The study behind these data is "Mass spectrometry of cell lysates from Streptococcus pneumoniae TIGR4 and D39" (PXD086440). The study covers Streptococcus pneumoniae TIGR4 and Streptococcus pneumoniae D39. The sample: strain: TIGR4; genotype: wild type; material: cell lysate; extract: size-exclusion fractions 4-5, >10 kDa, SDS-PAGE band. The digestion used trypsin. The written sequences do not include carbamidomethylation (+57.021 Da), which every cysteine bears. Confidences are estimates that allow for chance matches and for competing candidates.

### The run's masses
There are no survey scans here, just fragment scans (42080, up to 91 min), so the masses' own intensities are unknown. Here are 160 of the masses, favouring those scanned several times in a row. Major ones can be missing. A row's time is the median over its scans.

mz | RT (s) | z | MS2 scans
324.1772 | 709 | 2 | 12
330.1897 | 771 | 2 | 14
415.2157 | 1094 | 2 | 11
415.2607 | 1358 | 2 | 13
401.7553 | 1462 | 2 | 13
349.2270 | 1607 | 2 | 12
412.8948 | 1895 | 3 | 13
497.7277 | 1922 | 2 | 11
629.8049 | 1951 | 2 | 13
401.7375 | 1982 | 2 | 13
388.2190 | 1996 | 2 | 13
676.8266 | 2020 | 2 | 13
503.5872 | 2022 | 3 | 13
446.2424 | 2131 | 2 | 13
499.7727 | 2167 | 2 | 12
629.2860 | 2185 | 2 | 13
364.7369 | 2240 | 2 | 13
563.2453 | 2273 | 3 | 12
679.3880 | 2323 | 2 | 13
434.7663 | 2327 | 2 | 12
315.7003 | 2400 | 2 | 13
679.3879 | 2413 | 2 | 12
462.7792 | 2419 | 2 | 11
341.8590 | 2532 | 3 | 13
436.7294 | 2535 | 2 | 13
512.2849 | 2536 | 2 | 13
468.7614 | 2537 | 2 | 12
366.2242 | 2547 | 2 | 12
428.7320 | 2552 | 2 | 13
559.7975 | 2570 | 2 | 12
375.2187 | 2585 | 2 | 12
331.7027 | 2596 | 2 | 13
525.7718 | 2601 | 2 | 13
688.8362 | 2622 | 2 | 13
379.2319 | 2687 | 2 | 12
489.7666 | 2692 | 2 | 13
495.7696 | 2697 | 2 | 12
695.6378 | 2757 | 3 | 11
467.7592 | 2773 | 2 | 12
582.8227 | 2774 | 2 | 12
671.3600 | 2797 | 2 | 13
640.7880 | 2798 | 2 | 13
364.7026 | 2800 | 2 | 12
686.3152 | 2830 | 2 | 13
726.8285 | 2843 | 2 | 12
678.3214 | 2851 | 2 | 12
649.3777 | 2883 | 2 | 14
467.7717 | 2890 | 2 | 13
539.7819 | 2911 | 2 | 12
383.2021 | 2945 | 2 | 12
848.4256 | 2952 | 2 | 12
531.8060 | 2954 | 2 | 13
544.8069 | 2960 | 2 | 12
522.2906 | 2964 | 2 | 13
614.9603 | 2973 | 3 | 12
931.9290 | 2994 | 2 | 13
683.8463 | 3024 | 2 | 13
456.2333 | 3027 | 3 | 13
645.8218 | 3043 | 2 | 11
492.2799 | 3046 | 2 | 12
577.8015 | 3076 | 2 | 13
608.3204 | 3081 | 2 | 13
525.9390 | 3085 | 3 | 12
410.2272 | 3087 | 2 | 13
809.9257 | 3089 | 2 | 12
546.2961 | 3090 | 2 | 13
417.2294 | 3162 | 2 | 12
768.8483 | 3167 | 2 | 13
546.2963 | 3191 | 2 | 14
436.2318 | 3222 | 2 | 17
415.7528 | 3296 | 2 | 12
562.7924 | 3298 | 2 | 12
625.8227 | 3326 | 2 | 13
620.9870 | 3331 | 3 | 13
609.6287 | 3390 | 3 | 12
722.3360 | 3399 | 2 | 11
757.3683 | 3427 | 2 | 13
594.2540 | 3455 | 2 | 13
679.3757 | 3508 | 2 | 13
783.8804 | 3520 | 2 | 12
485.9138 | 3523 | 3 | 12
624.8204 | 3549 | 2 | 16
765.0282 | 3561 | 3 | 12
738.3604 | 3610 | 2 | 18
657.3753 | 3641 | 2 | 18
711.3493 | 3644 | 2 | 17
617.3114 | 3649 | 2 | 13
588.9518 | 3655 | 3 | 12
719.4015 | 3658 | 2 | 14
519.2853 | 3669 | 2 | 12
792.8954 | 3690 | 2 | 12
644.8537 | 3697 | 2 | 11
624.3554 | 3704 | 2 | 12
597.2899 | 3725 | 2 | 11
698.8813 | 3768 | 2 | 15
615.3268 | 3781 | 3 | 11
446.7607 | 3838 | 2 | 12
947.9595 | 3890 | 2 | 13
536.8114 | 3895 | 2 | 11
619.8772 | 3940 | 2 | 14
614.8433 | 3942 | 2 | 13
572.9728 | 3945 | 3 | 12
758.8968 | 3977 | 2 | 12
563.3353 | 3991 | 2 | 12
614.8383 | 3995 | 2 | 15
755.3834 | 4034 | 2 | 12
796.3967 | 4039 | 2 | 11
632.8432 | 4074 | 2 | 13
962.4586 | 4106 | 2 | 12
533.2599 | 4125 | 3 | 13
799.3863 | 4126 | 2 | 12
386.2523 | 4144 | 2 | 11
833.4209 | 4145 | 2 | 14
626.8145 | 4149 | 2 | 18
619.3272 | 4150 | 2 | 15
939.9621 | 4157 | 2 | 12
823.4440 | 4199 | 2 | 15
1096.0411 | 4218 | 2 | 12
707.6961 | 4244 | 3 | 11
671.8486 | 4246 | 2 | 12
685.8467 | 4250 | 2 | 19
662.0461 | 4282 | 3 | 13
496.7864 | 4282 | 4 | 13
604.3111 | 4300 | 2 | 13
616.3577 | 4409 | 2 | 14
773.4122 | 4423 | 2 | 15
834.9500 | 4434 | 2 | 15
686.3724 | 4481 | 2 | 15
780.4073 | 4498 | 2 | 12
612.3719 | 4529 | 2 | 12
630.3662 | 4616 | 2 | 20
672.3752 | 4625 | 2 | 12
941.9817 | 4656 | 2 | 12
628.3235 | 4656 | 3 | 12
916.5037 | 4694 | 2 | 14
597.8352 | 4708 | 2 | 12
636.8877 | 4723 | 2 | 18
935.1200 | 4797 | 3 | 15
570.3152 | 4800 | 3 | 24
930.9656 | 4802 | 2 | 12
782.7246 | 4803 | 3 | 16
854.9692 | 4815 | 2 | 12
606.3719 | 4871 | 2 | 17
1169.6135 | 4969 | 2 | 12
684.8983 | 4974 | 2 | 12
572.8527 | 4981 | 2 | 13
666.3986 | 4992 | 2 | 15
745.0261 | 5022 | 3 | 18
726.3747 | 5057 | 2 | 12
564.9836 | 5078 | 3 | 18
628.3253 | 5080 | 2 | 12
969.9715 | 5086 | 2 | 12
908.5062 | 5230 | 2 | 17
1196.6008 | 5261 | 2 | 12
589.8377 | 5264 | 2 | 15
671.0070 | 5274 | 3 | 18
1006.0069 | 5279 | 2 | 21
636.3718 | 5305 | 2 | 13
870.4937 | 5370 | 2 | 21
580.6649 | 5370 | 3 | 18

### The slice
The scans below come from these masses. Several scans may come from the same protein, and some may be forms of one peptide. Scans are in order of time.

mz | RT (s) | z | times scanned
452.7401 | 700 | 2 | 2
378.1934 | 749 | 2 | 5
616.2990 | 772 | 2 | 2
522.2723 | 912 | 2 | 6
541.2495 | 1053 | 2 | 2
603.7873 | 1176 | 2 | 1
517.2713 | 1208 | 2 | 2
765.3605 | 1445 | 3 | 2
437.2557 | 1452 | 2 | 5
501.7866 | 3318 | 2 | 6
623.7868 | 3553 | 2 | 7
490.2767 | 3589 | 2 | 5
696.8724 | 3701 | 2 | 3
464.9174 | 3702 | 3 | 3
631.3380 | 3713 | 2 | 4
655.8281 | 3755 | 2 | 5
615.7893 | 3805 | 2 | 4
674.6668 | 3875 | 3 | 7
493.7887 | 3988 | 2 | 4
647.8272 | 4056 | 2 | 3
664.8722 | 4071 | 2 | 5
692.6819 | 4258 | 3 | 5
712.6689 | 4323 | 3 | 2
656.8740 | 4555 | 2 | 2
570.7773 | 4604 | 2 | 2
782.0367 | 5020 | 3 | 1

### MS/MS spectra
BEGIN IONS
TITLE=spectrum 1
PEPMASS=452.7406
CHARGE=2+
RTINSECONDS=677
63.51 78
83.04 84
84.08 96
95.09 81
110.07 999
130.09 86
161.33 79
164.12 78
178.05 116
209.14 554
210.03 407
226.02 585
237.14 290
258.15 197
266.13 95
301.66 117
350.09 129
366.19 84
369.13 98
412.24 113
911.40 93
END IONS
Matched peaks: immonium K-NH3 (84.08), immonium H (110.07), y1-NH3 (130.09), a2 (209.14), b2 (237.14), y2-NH3 (258.15), internal HQ (266.13), y3 (412.24)
Suggested sequence: HVANAHQK, 0.40 / other, 0.60
Protein: Anaerobic ribonucleoside-triphosphate reductase (nrdD, A0A0H2ZR20), if the peptide is right

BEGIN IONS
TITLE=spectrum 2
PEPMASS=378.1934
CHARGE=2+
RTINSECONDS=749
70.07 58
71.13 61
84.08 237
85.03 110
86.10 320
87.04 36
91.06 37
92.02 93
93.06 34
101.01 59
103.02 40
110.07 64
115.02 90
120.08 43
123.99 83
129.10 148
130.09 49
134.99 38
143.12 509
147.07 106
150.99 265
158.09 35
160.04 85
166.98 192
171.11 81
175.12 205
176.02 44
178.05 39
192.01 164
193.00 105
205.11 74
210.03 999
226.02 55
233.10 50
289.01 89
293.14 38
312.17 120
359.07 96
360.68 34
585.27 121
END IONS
Matched peaks: immonium L/I (86.10), immonium H (110.07), a2 (143.12), y1-NH3 (158.09), b2 (171.11), y1 (175.12), y5²⁺ (293.14), y2 (312.17), y5 (585.27)
Suggested sequence: GLGSEHR, 0.85 / other, 0.15
Protein: Anaerobic ribonucleoside-triphosphate reductase (nrdD, A0A0H2ZR20)

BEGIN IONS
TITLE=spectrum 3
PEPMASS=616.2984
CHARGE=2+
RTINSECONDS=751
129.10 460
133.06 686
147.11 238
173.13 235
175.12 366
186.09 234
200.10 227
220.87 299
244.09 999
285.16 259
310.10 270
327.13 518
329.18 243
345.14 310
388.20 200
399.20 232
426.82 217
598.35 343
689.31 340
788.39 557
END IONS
Matched peaks: y1-H2O (129.10), y1 (147.11), internal NA (186.09), b2 (244.09), b3-H2O (327.13), internal QTV (329.18), b3 (345.14), y6 (689.31), y7 (788.39)
Suggested sequence: DQTVVNENANK, 0.99
Protein: Anaerobic ribonucleoside-triphosphate reductase (nrdD, A0A0H2ZR20)

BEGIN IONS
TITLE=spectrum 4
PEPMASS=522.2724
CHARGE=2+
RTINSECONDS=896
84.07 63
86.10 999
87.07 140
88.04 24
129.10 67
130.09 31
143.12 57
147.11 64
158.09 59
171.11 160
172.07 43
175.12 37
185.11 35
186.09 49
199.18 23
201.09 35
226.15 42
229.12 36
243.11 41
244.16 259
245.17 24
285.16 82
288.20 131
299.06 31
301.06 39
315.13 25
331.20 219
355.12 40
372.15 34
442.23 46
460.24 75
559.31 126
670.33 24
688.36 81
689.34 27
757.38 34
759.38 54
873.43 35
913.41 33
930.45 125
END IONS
Matched peaks: immonium L/I (86.10), y1-H2O (129.10), y1-NH3 (130.09), a2 (143.12), y1 (147.11), internal NA-CO (158.09), b2 (171.11), internal GN (172.07), internal NA (186.09), internal AE (201.09), y2-H2O (226.15), internal EV (229.12), internal GNA (243.11), y2 (244.16), b3 (285.16), internal NAE (315.13), y3 (331.20), y4-H2O (442.23), y4 (460.24), y5 (559.31), y6-H2O (670.33), y6 (688.36), y7 (759.38), y8 (873.43), y9-NH3 (913.41), y9 (930.45)
Suggested sequence: IGNAEVESPK, 0.99
Protein: Anaerobic ribonucleoside-triphosphate reductase (nrdD, A0A0H2ZR20)

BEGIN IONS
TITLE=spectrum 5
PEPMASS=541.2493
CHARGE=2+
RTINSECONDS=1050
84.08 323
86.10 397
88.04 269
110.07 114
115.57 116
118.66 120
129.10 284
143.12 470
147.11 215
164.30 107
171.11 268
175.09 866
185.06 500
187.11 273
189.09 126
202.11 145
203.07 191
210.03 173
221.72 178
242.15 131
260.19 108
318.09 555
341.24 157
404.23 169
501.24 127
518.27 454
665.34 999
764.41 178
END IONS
Matched peaks: a1 (88.04), b2-H2O (185.06), b2 (203.07), b3 (318.09), y3 (404.23), y4-NH3 (501.24), y4 (518.27), y5 (665.34), y6 (764.41)
Suggested sequence: DSDVFNTQR, 0.99
Protein: Anaerobic ribonucleoside-triphosphate reductase (nrdD, A0A0H2ZR20)

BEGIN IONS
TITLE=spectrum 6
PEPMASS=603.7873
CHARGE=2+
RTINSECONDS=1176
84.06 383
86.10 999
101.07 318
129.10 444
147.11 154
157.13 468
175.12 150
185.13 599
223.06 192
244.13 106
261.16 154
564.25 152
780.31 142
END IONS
Matched peaks: immonium L/I (86.10), y1-H2O (129.10), y1 (147.11), a2 (157.13), b2 (185.13), y2-NH3 (244.13), y2 (261.16), y5 (564.25), y7 (780.31)
Suggested sequence: IALESEGDMNK, 0.99
Protein: Anaerobic ribonucleoside-triphosphate reductase (nrdD, A0A0H2ZR20)

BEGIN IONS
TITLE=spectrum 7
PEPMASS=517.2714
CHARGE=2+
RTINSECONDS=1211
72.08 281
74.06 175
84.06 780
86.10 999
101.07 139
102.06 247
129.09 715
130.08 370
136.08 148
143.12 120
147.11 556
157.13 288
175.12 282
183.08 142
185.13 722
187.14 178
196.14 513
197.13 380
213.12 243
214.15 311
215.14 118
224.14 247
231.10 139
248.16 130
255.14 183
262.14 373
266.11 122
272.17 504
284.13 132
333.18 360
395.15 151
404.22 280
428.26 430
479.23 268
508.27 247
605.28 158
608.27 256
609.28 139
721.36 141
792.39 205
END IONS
Matched peaks: immonium T (74.06), immonium L/I (86.10), a1 (101.07), immonium E (102.06), y1 (147.11), a2 (214.15), b2-H2O (224.14), y2 (248.16), y4 (479.23), prec-H2O²⁺ (508.27), y5 (608.27), y6 (721.36), y7 (792.39)
Suggested sequence: QLALECATK, 0.99
Protein: Anaerobic ribonucleoside-triphosphate reductase (nrdD, A0A0H2ZR20)

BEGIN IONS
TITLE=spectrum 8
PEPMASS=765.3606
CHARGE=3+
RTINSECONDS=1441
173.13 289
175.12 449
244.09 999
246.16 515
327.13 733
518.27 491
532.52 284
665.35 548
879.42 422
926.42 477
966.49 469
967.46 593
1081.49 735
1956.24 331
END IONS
Matched peaks: y1 (175.12), b2 (244.09), b3-H2O (327.13), y4 (518.27), y5 (665.35), y7 (879.42), y9 (1081.49)
Suggested sequence: DQTVVNENANKDSDVFNTQR, 0.90
Protein: Anaerobic ribonucleoside-triphosphate reductase (nrdD, A0A0H2ZR20)

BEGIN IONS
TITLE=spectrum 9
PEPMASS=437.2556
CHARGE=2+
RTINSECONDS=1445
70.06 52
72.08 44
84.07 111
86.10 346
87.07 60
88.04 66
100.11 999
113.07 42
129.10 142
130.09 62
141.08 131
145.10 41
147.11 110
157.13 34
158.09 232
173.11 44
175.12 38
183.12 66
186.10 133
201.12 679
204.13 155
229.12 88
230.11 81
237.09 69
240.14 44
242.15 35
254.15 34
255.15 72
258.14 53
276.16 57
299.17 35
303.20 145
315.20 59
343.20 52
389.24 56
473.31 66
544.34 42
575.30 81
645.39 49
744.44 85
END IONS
Matched peaks: immonium V (72.08), immonium L/I (86.10), a1 (88.04), y1-NH3 (130.09), y1 (147.11), a2 (201.12), y2 (204.13), b2 (229.12), internal TAG (230.11), internal AGI (242.15), y3 (303.20), internal LTAG (343.20), y5 (473.31), y6 (544.34), y7 (645.39)
Suggested sequence: DLTAGIVGK, 0.99
Protein: Anaerobic ribonucleoside-triphosphate reductase (nrdD, A0A0H2ZR20)

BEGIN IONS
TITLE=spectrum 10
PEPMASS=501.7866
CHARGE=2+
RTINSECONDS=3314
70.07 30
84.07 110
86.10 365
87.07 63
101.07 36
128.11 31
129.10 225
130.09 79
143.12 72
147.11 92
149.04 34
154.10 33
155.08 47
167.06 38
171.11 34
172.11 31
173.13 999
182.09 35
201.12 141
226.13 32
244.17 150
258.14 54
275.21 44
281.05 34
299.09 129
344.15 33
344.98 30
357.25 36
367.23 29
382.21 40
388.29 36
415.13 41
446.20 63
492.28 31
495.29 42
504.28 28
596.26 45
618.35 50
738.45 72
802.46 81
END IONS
Matched peaks: immonium P (70.07), immonium L/I (86.10), immonium Q (101.07), y1-H2O (129.10), internal IG-CO (143.12), y1 (147.11), internal IG (171.11), a2 (173.13), b2 (201.12), y2 (244.17), b3 (258.14), y3 (357.25), internal GLQM[Oxidation] (446.20), y4 (504.28), y7 (802.46)
Suggested sequence: SIGLQM[Oxidation]LPK, 0.99
Protein: Anaerobic ribonucleoside-triphosphate reductase (nrdD, A0A0H2ZR20)

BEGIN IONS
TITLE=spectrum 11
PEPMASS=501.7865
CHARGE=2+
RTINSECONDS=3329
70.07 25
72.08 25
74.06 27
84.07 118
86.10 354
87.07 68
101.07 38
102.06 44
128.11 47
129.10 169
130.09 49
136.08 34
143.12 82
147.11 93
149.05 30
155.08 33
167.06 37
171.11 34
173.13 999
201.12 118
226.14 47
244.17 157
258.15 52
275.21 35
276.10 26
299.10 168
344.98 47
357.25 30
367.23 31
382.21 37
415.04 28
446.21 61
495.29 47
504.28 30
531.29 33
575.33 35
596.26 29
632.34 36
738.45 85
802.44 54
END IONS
Same precursor as scan 10 and at about the same time. Recurring here: that scan's b2, b3, y1, y2, y3, y4 and y7.
Matched peaks: immonium P (70.07), immonium L/I (86.10), immonium Q (101.07), y1-H2O (129.10), y1-NH3 (130.09), internal IG-CO (143.12), y1 (147.11), internal IG (171.11), a2 (173.13), b2 (201.12), y2 (244.17), b3 (258.15), internal QM[Oxidation] (276.10), y3 (357.25), internal GLQM[Oxidation] (446.21), y4 (504.28), y5 (632.34), y7-CH4SO (738.45), y7 (802.44)
Suggested sequence: SIGLQM[Oxidation]LPK, 0.99
Protein: Anaerobic ribonucleoside-triphosphate reductase (nrdD, A0A0H2ZR20)

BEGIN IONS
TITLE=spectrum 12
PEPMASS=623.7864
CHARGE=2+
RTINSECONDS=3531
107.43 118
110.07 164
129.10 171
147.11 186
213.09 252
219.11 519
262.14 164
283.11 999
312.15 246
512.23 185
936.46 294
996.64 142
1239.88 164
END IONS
Matched peaks: y1-H2O (129.10), y1 (147.11), internal PD (213.09), y2 (262.14), a2 (283.11), internal PDV (312.15), y4 (512.23), y8 (936.46)
Suggested sequence: M[Oxidation]YPDVLSYDK, 0.90
Protein: Anaerobic ribonucleoside-triphosphate reductase (nrdD, A0A0H2ZR20)

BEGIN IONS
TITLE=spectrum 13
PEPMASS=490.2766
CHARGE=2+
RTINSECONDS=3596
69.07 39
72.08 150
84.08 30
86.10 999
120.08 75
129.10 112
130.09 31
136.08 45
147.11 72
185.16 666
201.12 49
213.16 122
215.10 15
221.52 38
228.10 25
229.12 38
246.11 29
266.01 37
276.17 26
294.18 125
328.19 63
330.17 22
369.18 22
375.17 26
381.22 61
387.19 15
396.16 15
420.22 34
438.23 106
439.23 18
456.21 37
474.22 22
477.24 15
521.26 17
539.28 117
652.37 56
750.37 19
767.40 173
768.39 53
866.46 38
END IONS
Matched peaks: immonium V (72.08), immonium K-NH3 (84.08), immonium L/I (86.10), immonium F (120.08), y1-H2O (129.10), y1-NH3 (130.09), y1 (147.11), a2 (185.16), internal DL-CO (201.12), b2 (213.16), internal TGS-H2O (228.10), internal DL (229.12), internal TGS (246.11), y2-H2O (276.17), y2 (294.18), b3 (328.19), internal DLT (330.17), y3 (381.22), y4-H2O (420.22), y4 (438.23), y5 (539.28), y6 (652.37), y7-NH3 (750.37), y7 (767.40), y8 (866.46)
Suggested sequence: IVDLTGSFK, 0.99
Protein: Anaerobic ribonucleoside-triphosphate reductase (nrdD, A0A0H2ZR20)

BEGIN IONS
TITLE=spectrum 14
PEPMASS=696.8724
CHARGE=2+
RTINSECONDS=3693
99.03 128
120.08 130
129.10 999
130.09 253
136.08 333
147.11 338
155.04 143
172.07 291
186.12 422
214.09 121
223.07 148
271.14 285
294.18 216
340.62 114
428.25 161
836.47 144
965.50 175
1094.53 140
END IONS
Matched peaks: immonium F (120.08), y1-H2O (129.10), y1-NH3 (130.09), y1 (147.11), y2 (294.18), b4 (428.25), y7 (836.47), y8 (965.50), y9 (1094.53)
Suggested sequence: LGKEESVDQLFK, 0.90
Protein: Anaerobic ribonucleoside-triphosphate reductase (nrdD, A0A0H2ZR20)

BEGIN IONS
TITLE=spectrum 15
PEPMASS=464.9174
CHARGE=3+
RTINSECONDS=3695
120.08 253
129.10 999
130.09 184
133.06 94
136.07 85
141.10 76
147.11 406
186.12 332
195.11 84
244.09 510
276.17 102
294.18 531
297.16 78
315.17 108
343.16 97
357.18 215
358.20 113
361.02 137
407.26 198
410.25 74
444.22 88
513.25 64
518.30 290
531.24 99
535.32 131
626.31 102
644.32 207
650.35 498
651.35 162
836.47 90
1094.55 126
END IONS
The same neutral mass as scan 14, at another charge and at about the same time. Recurring here: that scan's y1, y2, y7 and y9.
Matched peaks: immonium F (120.08), y1-H2O (129.10), y1-NH3 (130.09), b3-H2O²⁺ (141.10), y1 (147.11), internal GK (186.12), internal DQ (244.09), y2-H2O (276.17), y2 (294.18), internal GKE (315.17), internal DQL (357.18), y3 (407.26), b4-H2O (410.25), y4-NH3 (518.30), y4 (535.32), b6-H2O (626.31), b6 (644.32), y5 (650.35), y7 (836.47), y9 (1094.55)
Suggested sequence: LGKEESVDQLFK, 0.99
Protein: Anaerobic ribonucleoside-triphosphate reductase (nrdD, A0A0H2ZR20)

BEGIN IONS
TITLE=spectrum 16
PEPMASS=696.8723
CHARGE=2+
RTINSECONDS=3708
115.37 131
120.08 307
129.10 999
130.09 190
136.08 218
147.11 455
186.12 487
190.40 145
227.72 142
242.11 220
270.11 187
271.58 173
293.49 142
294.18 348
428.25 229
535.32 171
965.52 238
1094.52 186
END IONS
Same precursor as scan 14 and at about the same time. Recurring here: that scan's b4, y1, y2 and y9.
Matched peaks: immonium F (120.08), y1-H2O (129.10), y1-NH3 (130.09), y1 (147.11), y2 (294.18), b4 (428.25), y4 (535.32), y9 (1094.52)
Suggested sequence: LGKEESVDQLFK, 0.90
Protein: Anaerobic ribonucleoside-triphosphate reductase (nrdD, A0A0H2ZR20)

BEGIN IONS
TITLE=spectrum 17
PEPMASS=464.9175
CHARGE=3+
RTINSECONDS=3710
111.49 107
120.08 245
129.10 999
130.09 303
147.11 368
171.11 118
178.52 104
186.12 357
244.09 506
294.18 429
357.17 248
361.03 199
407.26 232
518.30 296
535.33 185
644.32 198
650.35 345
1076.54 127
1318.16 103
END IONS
The same precursor as scan 15 and at about the same time. Shared peaks include scan 15's b6, y1, y2, y3, y4 and y5.
Matched peaks: immonium F (120.08), y1-H2O (129.10), y1 (147.11), b2 (171.11), internal GK (186.12), internal DQ (244.09), y2 (294.18), internal DQL (357.17), y3 (407.26), y4-NH3 (518.30), y4 (535.33), b6 (644.32), y5 (650.35), y9-H2O (1076.54)
Suggested sequence: LGKEESVDQLFK, 0.99
Protein: Anaerobic ribonucleoside-triphosphate reductase (nrdD, A0A0H2ZR20)

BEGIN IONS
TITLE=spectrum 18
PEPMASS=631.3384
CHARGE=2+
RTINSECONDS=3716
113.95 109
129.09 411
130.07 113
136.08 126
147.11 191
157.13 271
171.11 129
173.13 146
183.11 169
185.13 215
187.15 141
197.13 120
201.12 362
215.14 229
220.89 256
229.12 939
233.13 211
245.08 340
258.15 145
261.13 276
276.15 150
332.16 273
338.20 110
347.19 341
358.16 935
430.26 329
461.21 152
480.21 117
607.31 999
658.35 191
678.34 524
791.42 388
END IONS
Matched peaks: immonium Y (136.08), y1 (147.11), internal LA-CO (157.13), internal LA (185.13), a2 (201.12), b2 (229.12), internal DE (245.08), y2-H2O (258.15), y2 (276.15), y3 (347.19), b3 (358.16), y5 (607.31), y6 (678.34), y7 (791.42)
Suggested sequence: IDEILAPYAEK, 0.99
Protein: Anaerobic ribonucleoside-triphosphate reductase (nrdD, A0A0H2ZR20)

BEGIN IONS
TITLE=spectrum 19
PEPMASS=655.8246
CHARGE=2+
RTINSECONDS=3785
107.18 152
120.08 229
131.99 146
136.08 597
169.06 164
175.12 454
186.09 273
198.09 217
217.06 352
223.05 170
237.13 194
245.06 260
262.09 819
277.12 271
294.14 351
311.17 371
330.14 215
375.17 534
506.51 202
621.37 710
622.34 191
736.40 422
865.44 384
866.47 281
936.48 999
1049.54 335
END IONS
Matched peaks: immonium Y (136.08), y1 (175.12), b2-CH4SO (198.09), b2-NH3 (245.06), b2 (262.09), b3-CH4SO (311.17), b3 (375.17), y5 (621.37), y6 (736.40), y7 (865.44), y8 (936.48), y9 (1049.54)
Suggested sequence: M[Oxidation]NIAEDALVYR, 0.99
Protein: Anaerobic ribonucleoside-triphosphate reductase (nrdD, A0A0H2ZR20)

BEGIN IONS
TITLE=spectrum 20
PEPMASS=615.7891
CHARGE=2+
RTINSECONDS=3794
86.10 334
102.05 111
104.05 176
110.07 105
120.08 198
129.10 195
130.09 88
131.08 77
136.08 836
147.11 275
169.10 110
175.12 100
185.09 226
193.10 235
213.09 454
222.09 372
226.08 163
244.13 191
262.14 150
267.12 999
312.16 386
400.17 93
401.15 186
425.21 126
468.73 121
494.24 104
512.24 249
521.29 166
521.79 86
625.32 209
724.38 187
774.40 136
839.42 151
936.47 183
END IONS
Compared with scan 12, the neutral mass is about 15.99 Da lighter. The peaks in common include scan 12's y1, y2, y4 and y8.
Matched peaks: immonium L/I (86.10), immonium M (104.05), y1-H2O (129.10), y1-NH3 (130.09), immonium Y (136.08), y1 (147.11), internal PD-CO (185.09), internal PD (213.09), y2-H2O (244.13), y2 (262.14), a2 (267.12), internal PDV (312.16), y3 (425.21), y8²⁺ (468.73), y4 (512.24), y5 (625.32), y6 (724.38), y7 (839.42), y8 (936.47)
Suggested sequence: MYPDVLSYDK, 0.99
Protein: Anaerobic ribonucleoside-triphosphate reductase (nrdD, A0A0H2ZR20)

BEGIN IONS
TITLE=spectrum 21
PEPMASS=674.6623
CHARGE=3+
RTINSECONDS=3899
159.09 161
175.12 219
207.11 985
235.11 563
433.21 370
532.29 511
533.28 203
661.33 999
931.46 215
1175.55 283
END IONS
Matched peaks: immonium W (159.09), y1 (175.12), a2 (207.11), b2 (235.11), y4 (433.21), y5 (532.29), b5 (533.28), y6 (661.33), y9 (931.46)
Suggested sequence: SFLQGWKDENGVEVNSGR, 0.90
Protein: Anaerobic ribonucleoside-triphosphate reductase (nrdD, A0A0H2ZR20)

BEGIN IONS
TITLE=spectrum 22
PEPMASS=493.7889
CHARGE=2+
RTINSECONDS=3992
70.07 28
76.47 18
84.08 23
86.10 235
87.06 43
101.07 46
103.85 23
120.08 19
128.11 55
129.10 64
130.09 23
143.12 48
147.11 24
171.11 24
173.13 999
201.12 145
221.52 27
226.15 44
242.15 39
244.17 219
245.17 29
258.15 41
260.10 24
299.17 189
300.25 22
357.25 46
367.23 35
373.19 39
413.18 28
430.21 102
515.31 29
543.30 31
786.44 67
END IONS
Against scan 11, this peptide measures about 16.00 Da lighter. Shared peaks include that scan's b2, b3, y1, y2 and y3.
Matched peaks: immonium P (70.07), immonium K-NH3 (84.08), immonium L/I (86.10), immonium Q (101.07), y1-H2O (129.10), y1-NH3 (130.09), internal IG-CO (143.12), y1 (147.11), internal IG (171.11), a2 (173.13), b2 (201.12), y2-H2O (226.15), internal LQ (242.15), y2 (244.17), b3 (258.15), internal GLQ (299.17), y3 (357.25), internal GLQM (430.21)
Suggested sequence: SIGLQMLPK, 0.99
Protein: Anaerobic ribonucleoside-triphosphate reductase (nrdD, A0A0H2ZR20)

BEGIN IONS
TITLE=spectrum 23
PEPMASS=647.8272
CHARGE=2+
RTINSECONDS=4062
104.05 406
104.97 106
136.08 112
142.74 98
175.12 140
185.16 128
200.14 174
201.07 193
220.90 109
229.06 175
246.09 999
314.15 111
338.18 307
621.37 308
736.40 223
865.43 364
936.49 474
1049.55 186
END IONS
Compared with scan 19, the neutral mass is about 15.99 Da lighter. Recurring here: that scan's y1, y5, y6, y7, y8 and y9. Moved by the same mass: that scan's b2 to 246.09.
Matched peaks: immonium M (104.05), immonium Y (136.08), y1 (175.12), b2-NH3 (229.06), b2 (246.09), y2 (338.18), y5 (621.37), y6 (736.40), y7 (865.43), y8 (936.49), y9 (1049.55)
Suggested sequence: MNIAEDALVYR, 0.99
Protein: Anaerobic ribonucleoside-triphosphate reductase (nrdD, A0A0H2ZR20)

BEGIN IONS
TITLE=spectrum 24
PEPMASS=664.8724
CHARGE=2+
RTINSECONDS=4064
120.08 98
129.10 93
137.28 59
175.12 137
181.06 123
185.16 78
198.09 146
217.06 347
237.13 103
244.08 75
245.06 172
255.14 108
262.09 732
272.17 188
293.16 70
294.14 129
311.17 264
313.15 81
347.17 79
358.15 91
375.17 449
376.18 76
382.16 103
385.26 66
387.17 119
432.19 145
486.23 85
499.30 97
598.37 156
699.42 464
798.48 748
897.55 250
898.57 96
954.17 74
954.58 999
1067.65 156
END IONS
Matched peaks: y1 (175.12), b2-CH4SO (198.09), b2-NH3 (245.06), y2-NH3 (255.14), b2 (262.09), y2 (272.17), b3-CH4SO (311.17), a3 (347.17), b3 (375.17), b4 (432.19), y4 (499.30), y5 (598.37), y6 (699.42), y7 (798.48), y8 (897.55), y9 (954.58), y10 (1067.65)
Suggested sequence: M[Oxidation]NLGVVTVNLPR, 0.99
Protein: Anaerobic ribonucleoside-triphosphate reductase (nrdD, A0A0H2ZR20)

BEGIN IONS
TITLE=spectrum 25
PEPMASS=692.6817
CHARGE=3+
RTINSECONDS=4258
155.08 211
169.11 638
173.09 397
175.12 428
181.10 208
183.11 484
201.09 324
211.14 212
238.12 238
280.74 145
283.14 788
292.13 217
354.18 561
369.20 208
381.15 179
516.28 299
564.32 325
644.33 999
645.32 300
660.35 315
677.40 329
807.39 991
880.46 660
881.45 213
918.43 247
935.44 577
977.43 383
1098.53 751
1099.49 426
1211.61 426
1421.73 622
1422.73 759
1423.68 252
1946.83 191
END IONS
Matched peaks: a2 (173.09), y1 (175.12), b2 (201.09), internal PAN (283.14), internal YQ (292.13), internal PANA (354.18), y3 (369.20), internal PANAPI (564.32), y6 (644.33), y7 (807.39), y8-NH3 (918.43), y8 (935.44), y9 (1098.53), y10 (1211.61), y12 (1421.73), y12 13C (1422.73)
Suggested sequence: EATPANAPILYQYGAFGHR, 0.99
Protein: Anaerobic ribonucleoside-triphosphate reductase (nrdD, A0A0H2ZR20)

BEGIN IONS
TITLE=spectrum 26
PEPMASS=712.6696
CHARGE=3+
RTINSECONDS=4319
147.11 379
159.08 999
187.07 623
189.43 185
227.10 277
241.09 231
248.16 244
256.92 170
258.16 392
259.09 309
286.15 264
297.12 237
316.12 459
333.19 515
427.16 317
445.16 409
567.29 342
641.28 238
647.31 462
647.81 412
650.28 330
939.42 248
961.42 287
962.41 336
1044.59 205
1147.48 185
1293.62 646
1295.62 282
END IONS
Matched peaks: y1 (147.11), b2 (187.07), internal PE (227.10), internal EE (259.09), b3 (316.12), y2 (333.19), b4 (445.16), y4 (567.29), y10²⁺ (647.31), y7 (939.42), y10 (1293.62)
Suggested sequence: DAEEWVLPEKQEDYAWK, 0.99
Protein: Anaerobic ribonucleoside-triphosphate reductase (nrdD, A0A0H2ZR20)

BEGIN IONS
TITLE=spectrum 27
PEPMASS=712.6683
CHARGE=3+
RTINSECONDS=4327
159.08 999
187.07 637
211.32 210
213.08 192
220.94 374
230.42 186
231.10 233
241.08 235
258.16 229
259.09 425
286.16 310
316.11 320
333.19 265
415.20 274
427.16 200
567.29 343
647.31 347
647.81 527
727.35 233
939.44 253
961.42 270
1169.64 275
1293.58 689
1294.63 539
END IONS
The same precursor as scan 26 and at about the same time. The peaks in common include that scan's b2, b3, y2, y4 and y10²⁺.
Matched peaks: b2 (187.07), b3 (316.11), y2 (333.19), internal EWV (415.20), y4 (567.29), y10²⁺ (647.31)
Suggested sequence: DAEEWVLPEKQEDYAWK, 0.90
Protein: Anaerobic ribonucleoside-triphosphate reductase (nrdD, A0A0H2ZR20)

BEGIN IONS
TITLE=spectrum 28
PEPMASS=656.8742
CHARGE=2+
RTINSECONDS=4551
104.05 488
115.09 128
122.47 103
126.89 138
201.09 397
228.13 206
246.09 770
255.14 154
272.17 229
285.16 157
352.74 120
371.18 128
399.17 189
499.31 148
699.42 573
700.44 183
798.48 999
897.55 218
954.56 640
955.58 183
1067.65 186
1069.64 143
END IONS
Against scan 24, the neutral mass is about 16.00 Da lighter. Recurring here: that scan's y2, y6, y7, y8, y9 and y10. Shifted by that mass: scan 24's b2 to 246.09.
Matched peaks: immonium M (104.05), internal NL (228.13), b2 (246.09), y2-NH3 (255.14), y2 (272.17), b4-NH3 (399.17), y6 (699.42), y7 (798.48), y8 (897.55), y9 (954.56), y10 (1067.65)
Suggested sequence: MNLGVVTVNLPR, 0.99
Protein: Anaerobic ribonucleoside-triphosphate reductase (nrdD, A0A0H2ZR20)

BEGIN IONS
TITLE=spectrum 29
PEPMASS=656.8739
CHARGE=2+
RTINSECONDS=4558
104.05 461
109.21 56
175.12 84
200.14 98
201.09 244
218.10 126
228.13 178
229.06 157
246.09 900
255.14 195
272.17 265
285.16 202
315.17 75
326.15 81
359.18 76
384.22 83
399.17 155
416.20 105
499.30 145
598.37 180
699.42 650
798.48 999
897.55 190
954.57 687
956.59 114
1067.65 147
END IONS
Same precursor as scan 28 and at about the same time. Shared peaks include that scan's b2, y2, y6, y7, y8, y9 and y10.
Matched peaks: immonium M (104.05), y1 (175.12), internal NL-CO (200.14), a2 (218.10), internal NL (228.13), b2-NH3 (229.06), b2 (246.09), y2-NH3 (255.14), y2 (272.17), internal NLG (285.16), internal TVN (315.17), b3 (359.18), internal NLGV (384.22), b4-NH3 (399.17), b4 (416.20), y4 (499.30), y5 (598.37), y6 (699.42), y7 (798.48), y8 (897.55), y9 (954.57), y10 (1067.65)
Suggested sequence: MNLGVVTVNLPR, 0.99
Protein: Anaerobic ribonucleoside-triphosphate reductase (nrdD, A0A0H2ZR20)

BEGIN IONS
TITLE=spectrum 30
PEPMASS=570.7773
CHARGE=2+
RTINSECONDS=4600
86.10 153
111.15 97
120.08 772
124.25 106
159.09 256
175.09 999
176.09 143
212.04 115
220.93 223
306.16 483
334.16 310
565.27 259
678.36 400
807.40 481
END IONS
Matched peaks: immonium L/I (86.10), immonium F (120.08), immonium W (159.09), a2 (306.16), b2 (334.16), y4 (565.27), y5 (678.36), y6 (807.40)
Suggested sequence: FWEIFNER, 0.90
Protein: Anaerobic ribonucleoside-triphosphate reductase (nrdD, A0A0H2ZR20)

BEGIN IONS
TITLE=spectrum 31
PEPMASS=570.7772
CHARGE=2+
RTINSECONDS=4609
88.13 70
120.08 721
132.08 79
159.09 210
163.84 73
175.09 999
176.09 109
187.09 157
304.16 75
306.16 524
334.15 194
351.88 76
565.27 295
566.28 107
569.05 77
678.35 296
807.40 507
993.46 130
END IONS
Same precursor as scan 30 and at about the same time. The peaks in common include scan 30's b2, y4, y5 and y6.
Matched peaks: immonium F (120.08), immonium W (159.09), y2 (304.16), a2 (306.16), b2 (334.15), y4 (565.27), y5 (678.35), y6 (807.40), y7 (993.46)
Suggested sequence: FWEIFNER, 0.99
Protein: Anaerobic ribonucleoside-triphosphate reductase (nrdD, A0A0H2ZR20)

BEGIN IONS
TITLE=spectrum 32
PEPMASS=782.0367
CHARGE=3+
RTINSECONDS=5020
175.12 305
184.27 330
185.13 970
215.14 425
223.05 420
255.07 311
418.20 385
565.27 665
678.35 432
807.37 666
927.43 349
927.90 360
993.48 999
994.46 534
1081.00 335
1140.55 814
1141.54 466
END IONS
Against scan 31, this peptide measures about 1203.55 Da heavier. Shared peaks include that scan's y4, y5 and y7.
Matched peaks: y1 (175.12), b2 (185.13), y3 (418.20), y4 (565.27), y5 (678.35), y7 (993.48), y8 (1140.55)
Suggested sequence: IALESEGDM[Oxidation]NKFWEIFNER, 0.90
Protein: Anaerobic ribonucleoside-triphosphate reductase (nrdD, A0A0H2ZR20)

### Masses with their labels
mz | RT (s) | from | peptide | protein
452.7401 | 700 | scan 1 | HVANAHQK (only a guess) | nrdD, if the peptide is right
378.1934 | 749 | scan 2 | GLGSEHR | nrdD
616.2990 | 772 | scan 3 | DQTVVNENANK | nrdD
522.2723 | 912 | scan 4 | IGNAEVESPK | nrdD
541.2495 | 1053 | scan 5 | DSDVFNTQR | nrdD
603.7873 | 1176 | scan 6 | IALESEGDMNK | nrdD
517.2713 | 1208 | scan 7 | QLALECATK | nrdD
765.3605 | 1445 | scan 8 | DQTVVNENANKDSDVFNTQR | nrdD
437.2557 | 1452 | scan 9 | DLTAGIVGK | nrdD
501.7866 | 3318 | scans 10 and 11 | SIGLQM[Oxidation]LPK | nrdD
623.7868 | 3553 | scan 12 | M[Oxidation]YPDVLSYDK | nrdD
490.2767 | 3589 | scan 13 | IVDLTGSFK | nrdD
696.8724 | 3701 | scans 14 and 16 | LGKEESVDQLFK | nrdD
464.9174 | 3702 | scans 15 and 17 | LGKEESVDQLFK | nrdD
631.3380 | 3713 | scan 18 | IDEILAPYAEK | nrdD
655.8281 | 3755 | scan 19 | M[Oxidation]NIAEDALVYR | nrdD
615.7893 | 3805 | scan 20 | MYPDVLSYDK | nrdD
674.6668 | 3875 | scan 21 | SFLQGWKDENGVEVNSGR | nrdD
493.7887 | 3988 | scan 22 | SIGLQMLPK | nrdD
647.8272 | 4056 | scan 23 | MNIAEDALVYR | nrdD
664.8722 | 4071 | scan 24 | M[Oxidation]NLGVVTVNLPR | nrdD
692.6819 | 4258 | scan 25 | EATPANAPILYQYGAFGHR | nrdD
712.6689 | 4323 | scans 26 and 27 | DAEEWVLPEKQEDYAWK | nrdD
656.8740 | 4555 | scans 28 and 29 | MNLGVVTVNLPR | nrdD
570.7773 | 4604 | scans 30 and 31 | FWEIFNER | nrdD
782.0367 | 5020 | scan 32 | IALESEGDM[Oxidation]NKFWEIFNER | nrdD

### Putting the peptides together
- Scans 2, 3, 4, 5, 6, 7, 8, 9, 10, 11, 12, 13, 14, 15, 16, 17, 18, 19, 20, 21, 22, 23, 24, 25, 26, 27, 28, 29, 30, 31 and 32: 20 peptides of Anaerobic ribonucleoside-triphosphate reductase (nrdD, A0A0H2ZR20). These scans cover residues 125-162, 204-213, 242-252, 260-276, 332-338, 366-374, 376-394, 401-460 and 466-496 of its 735 residues. Scan 1 may belong here too.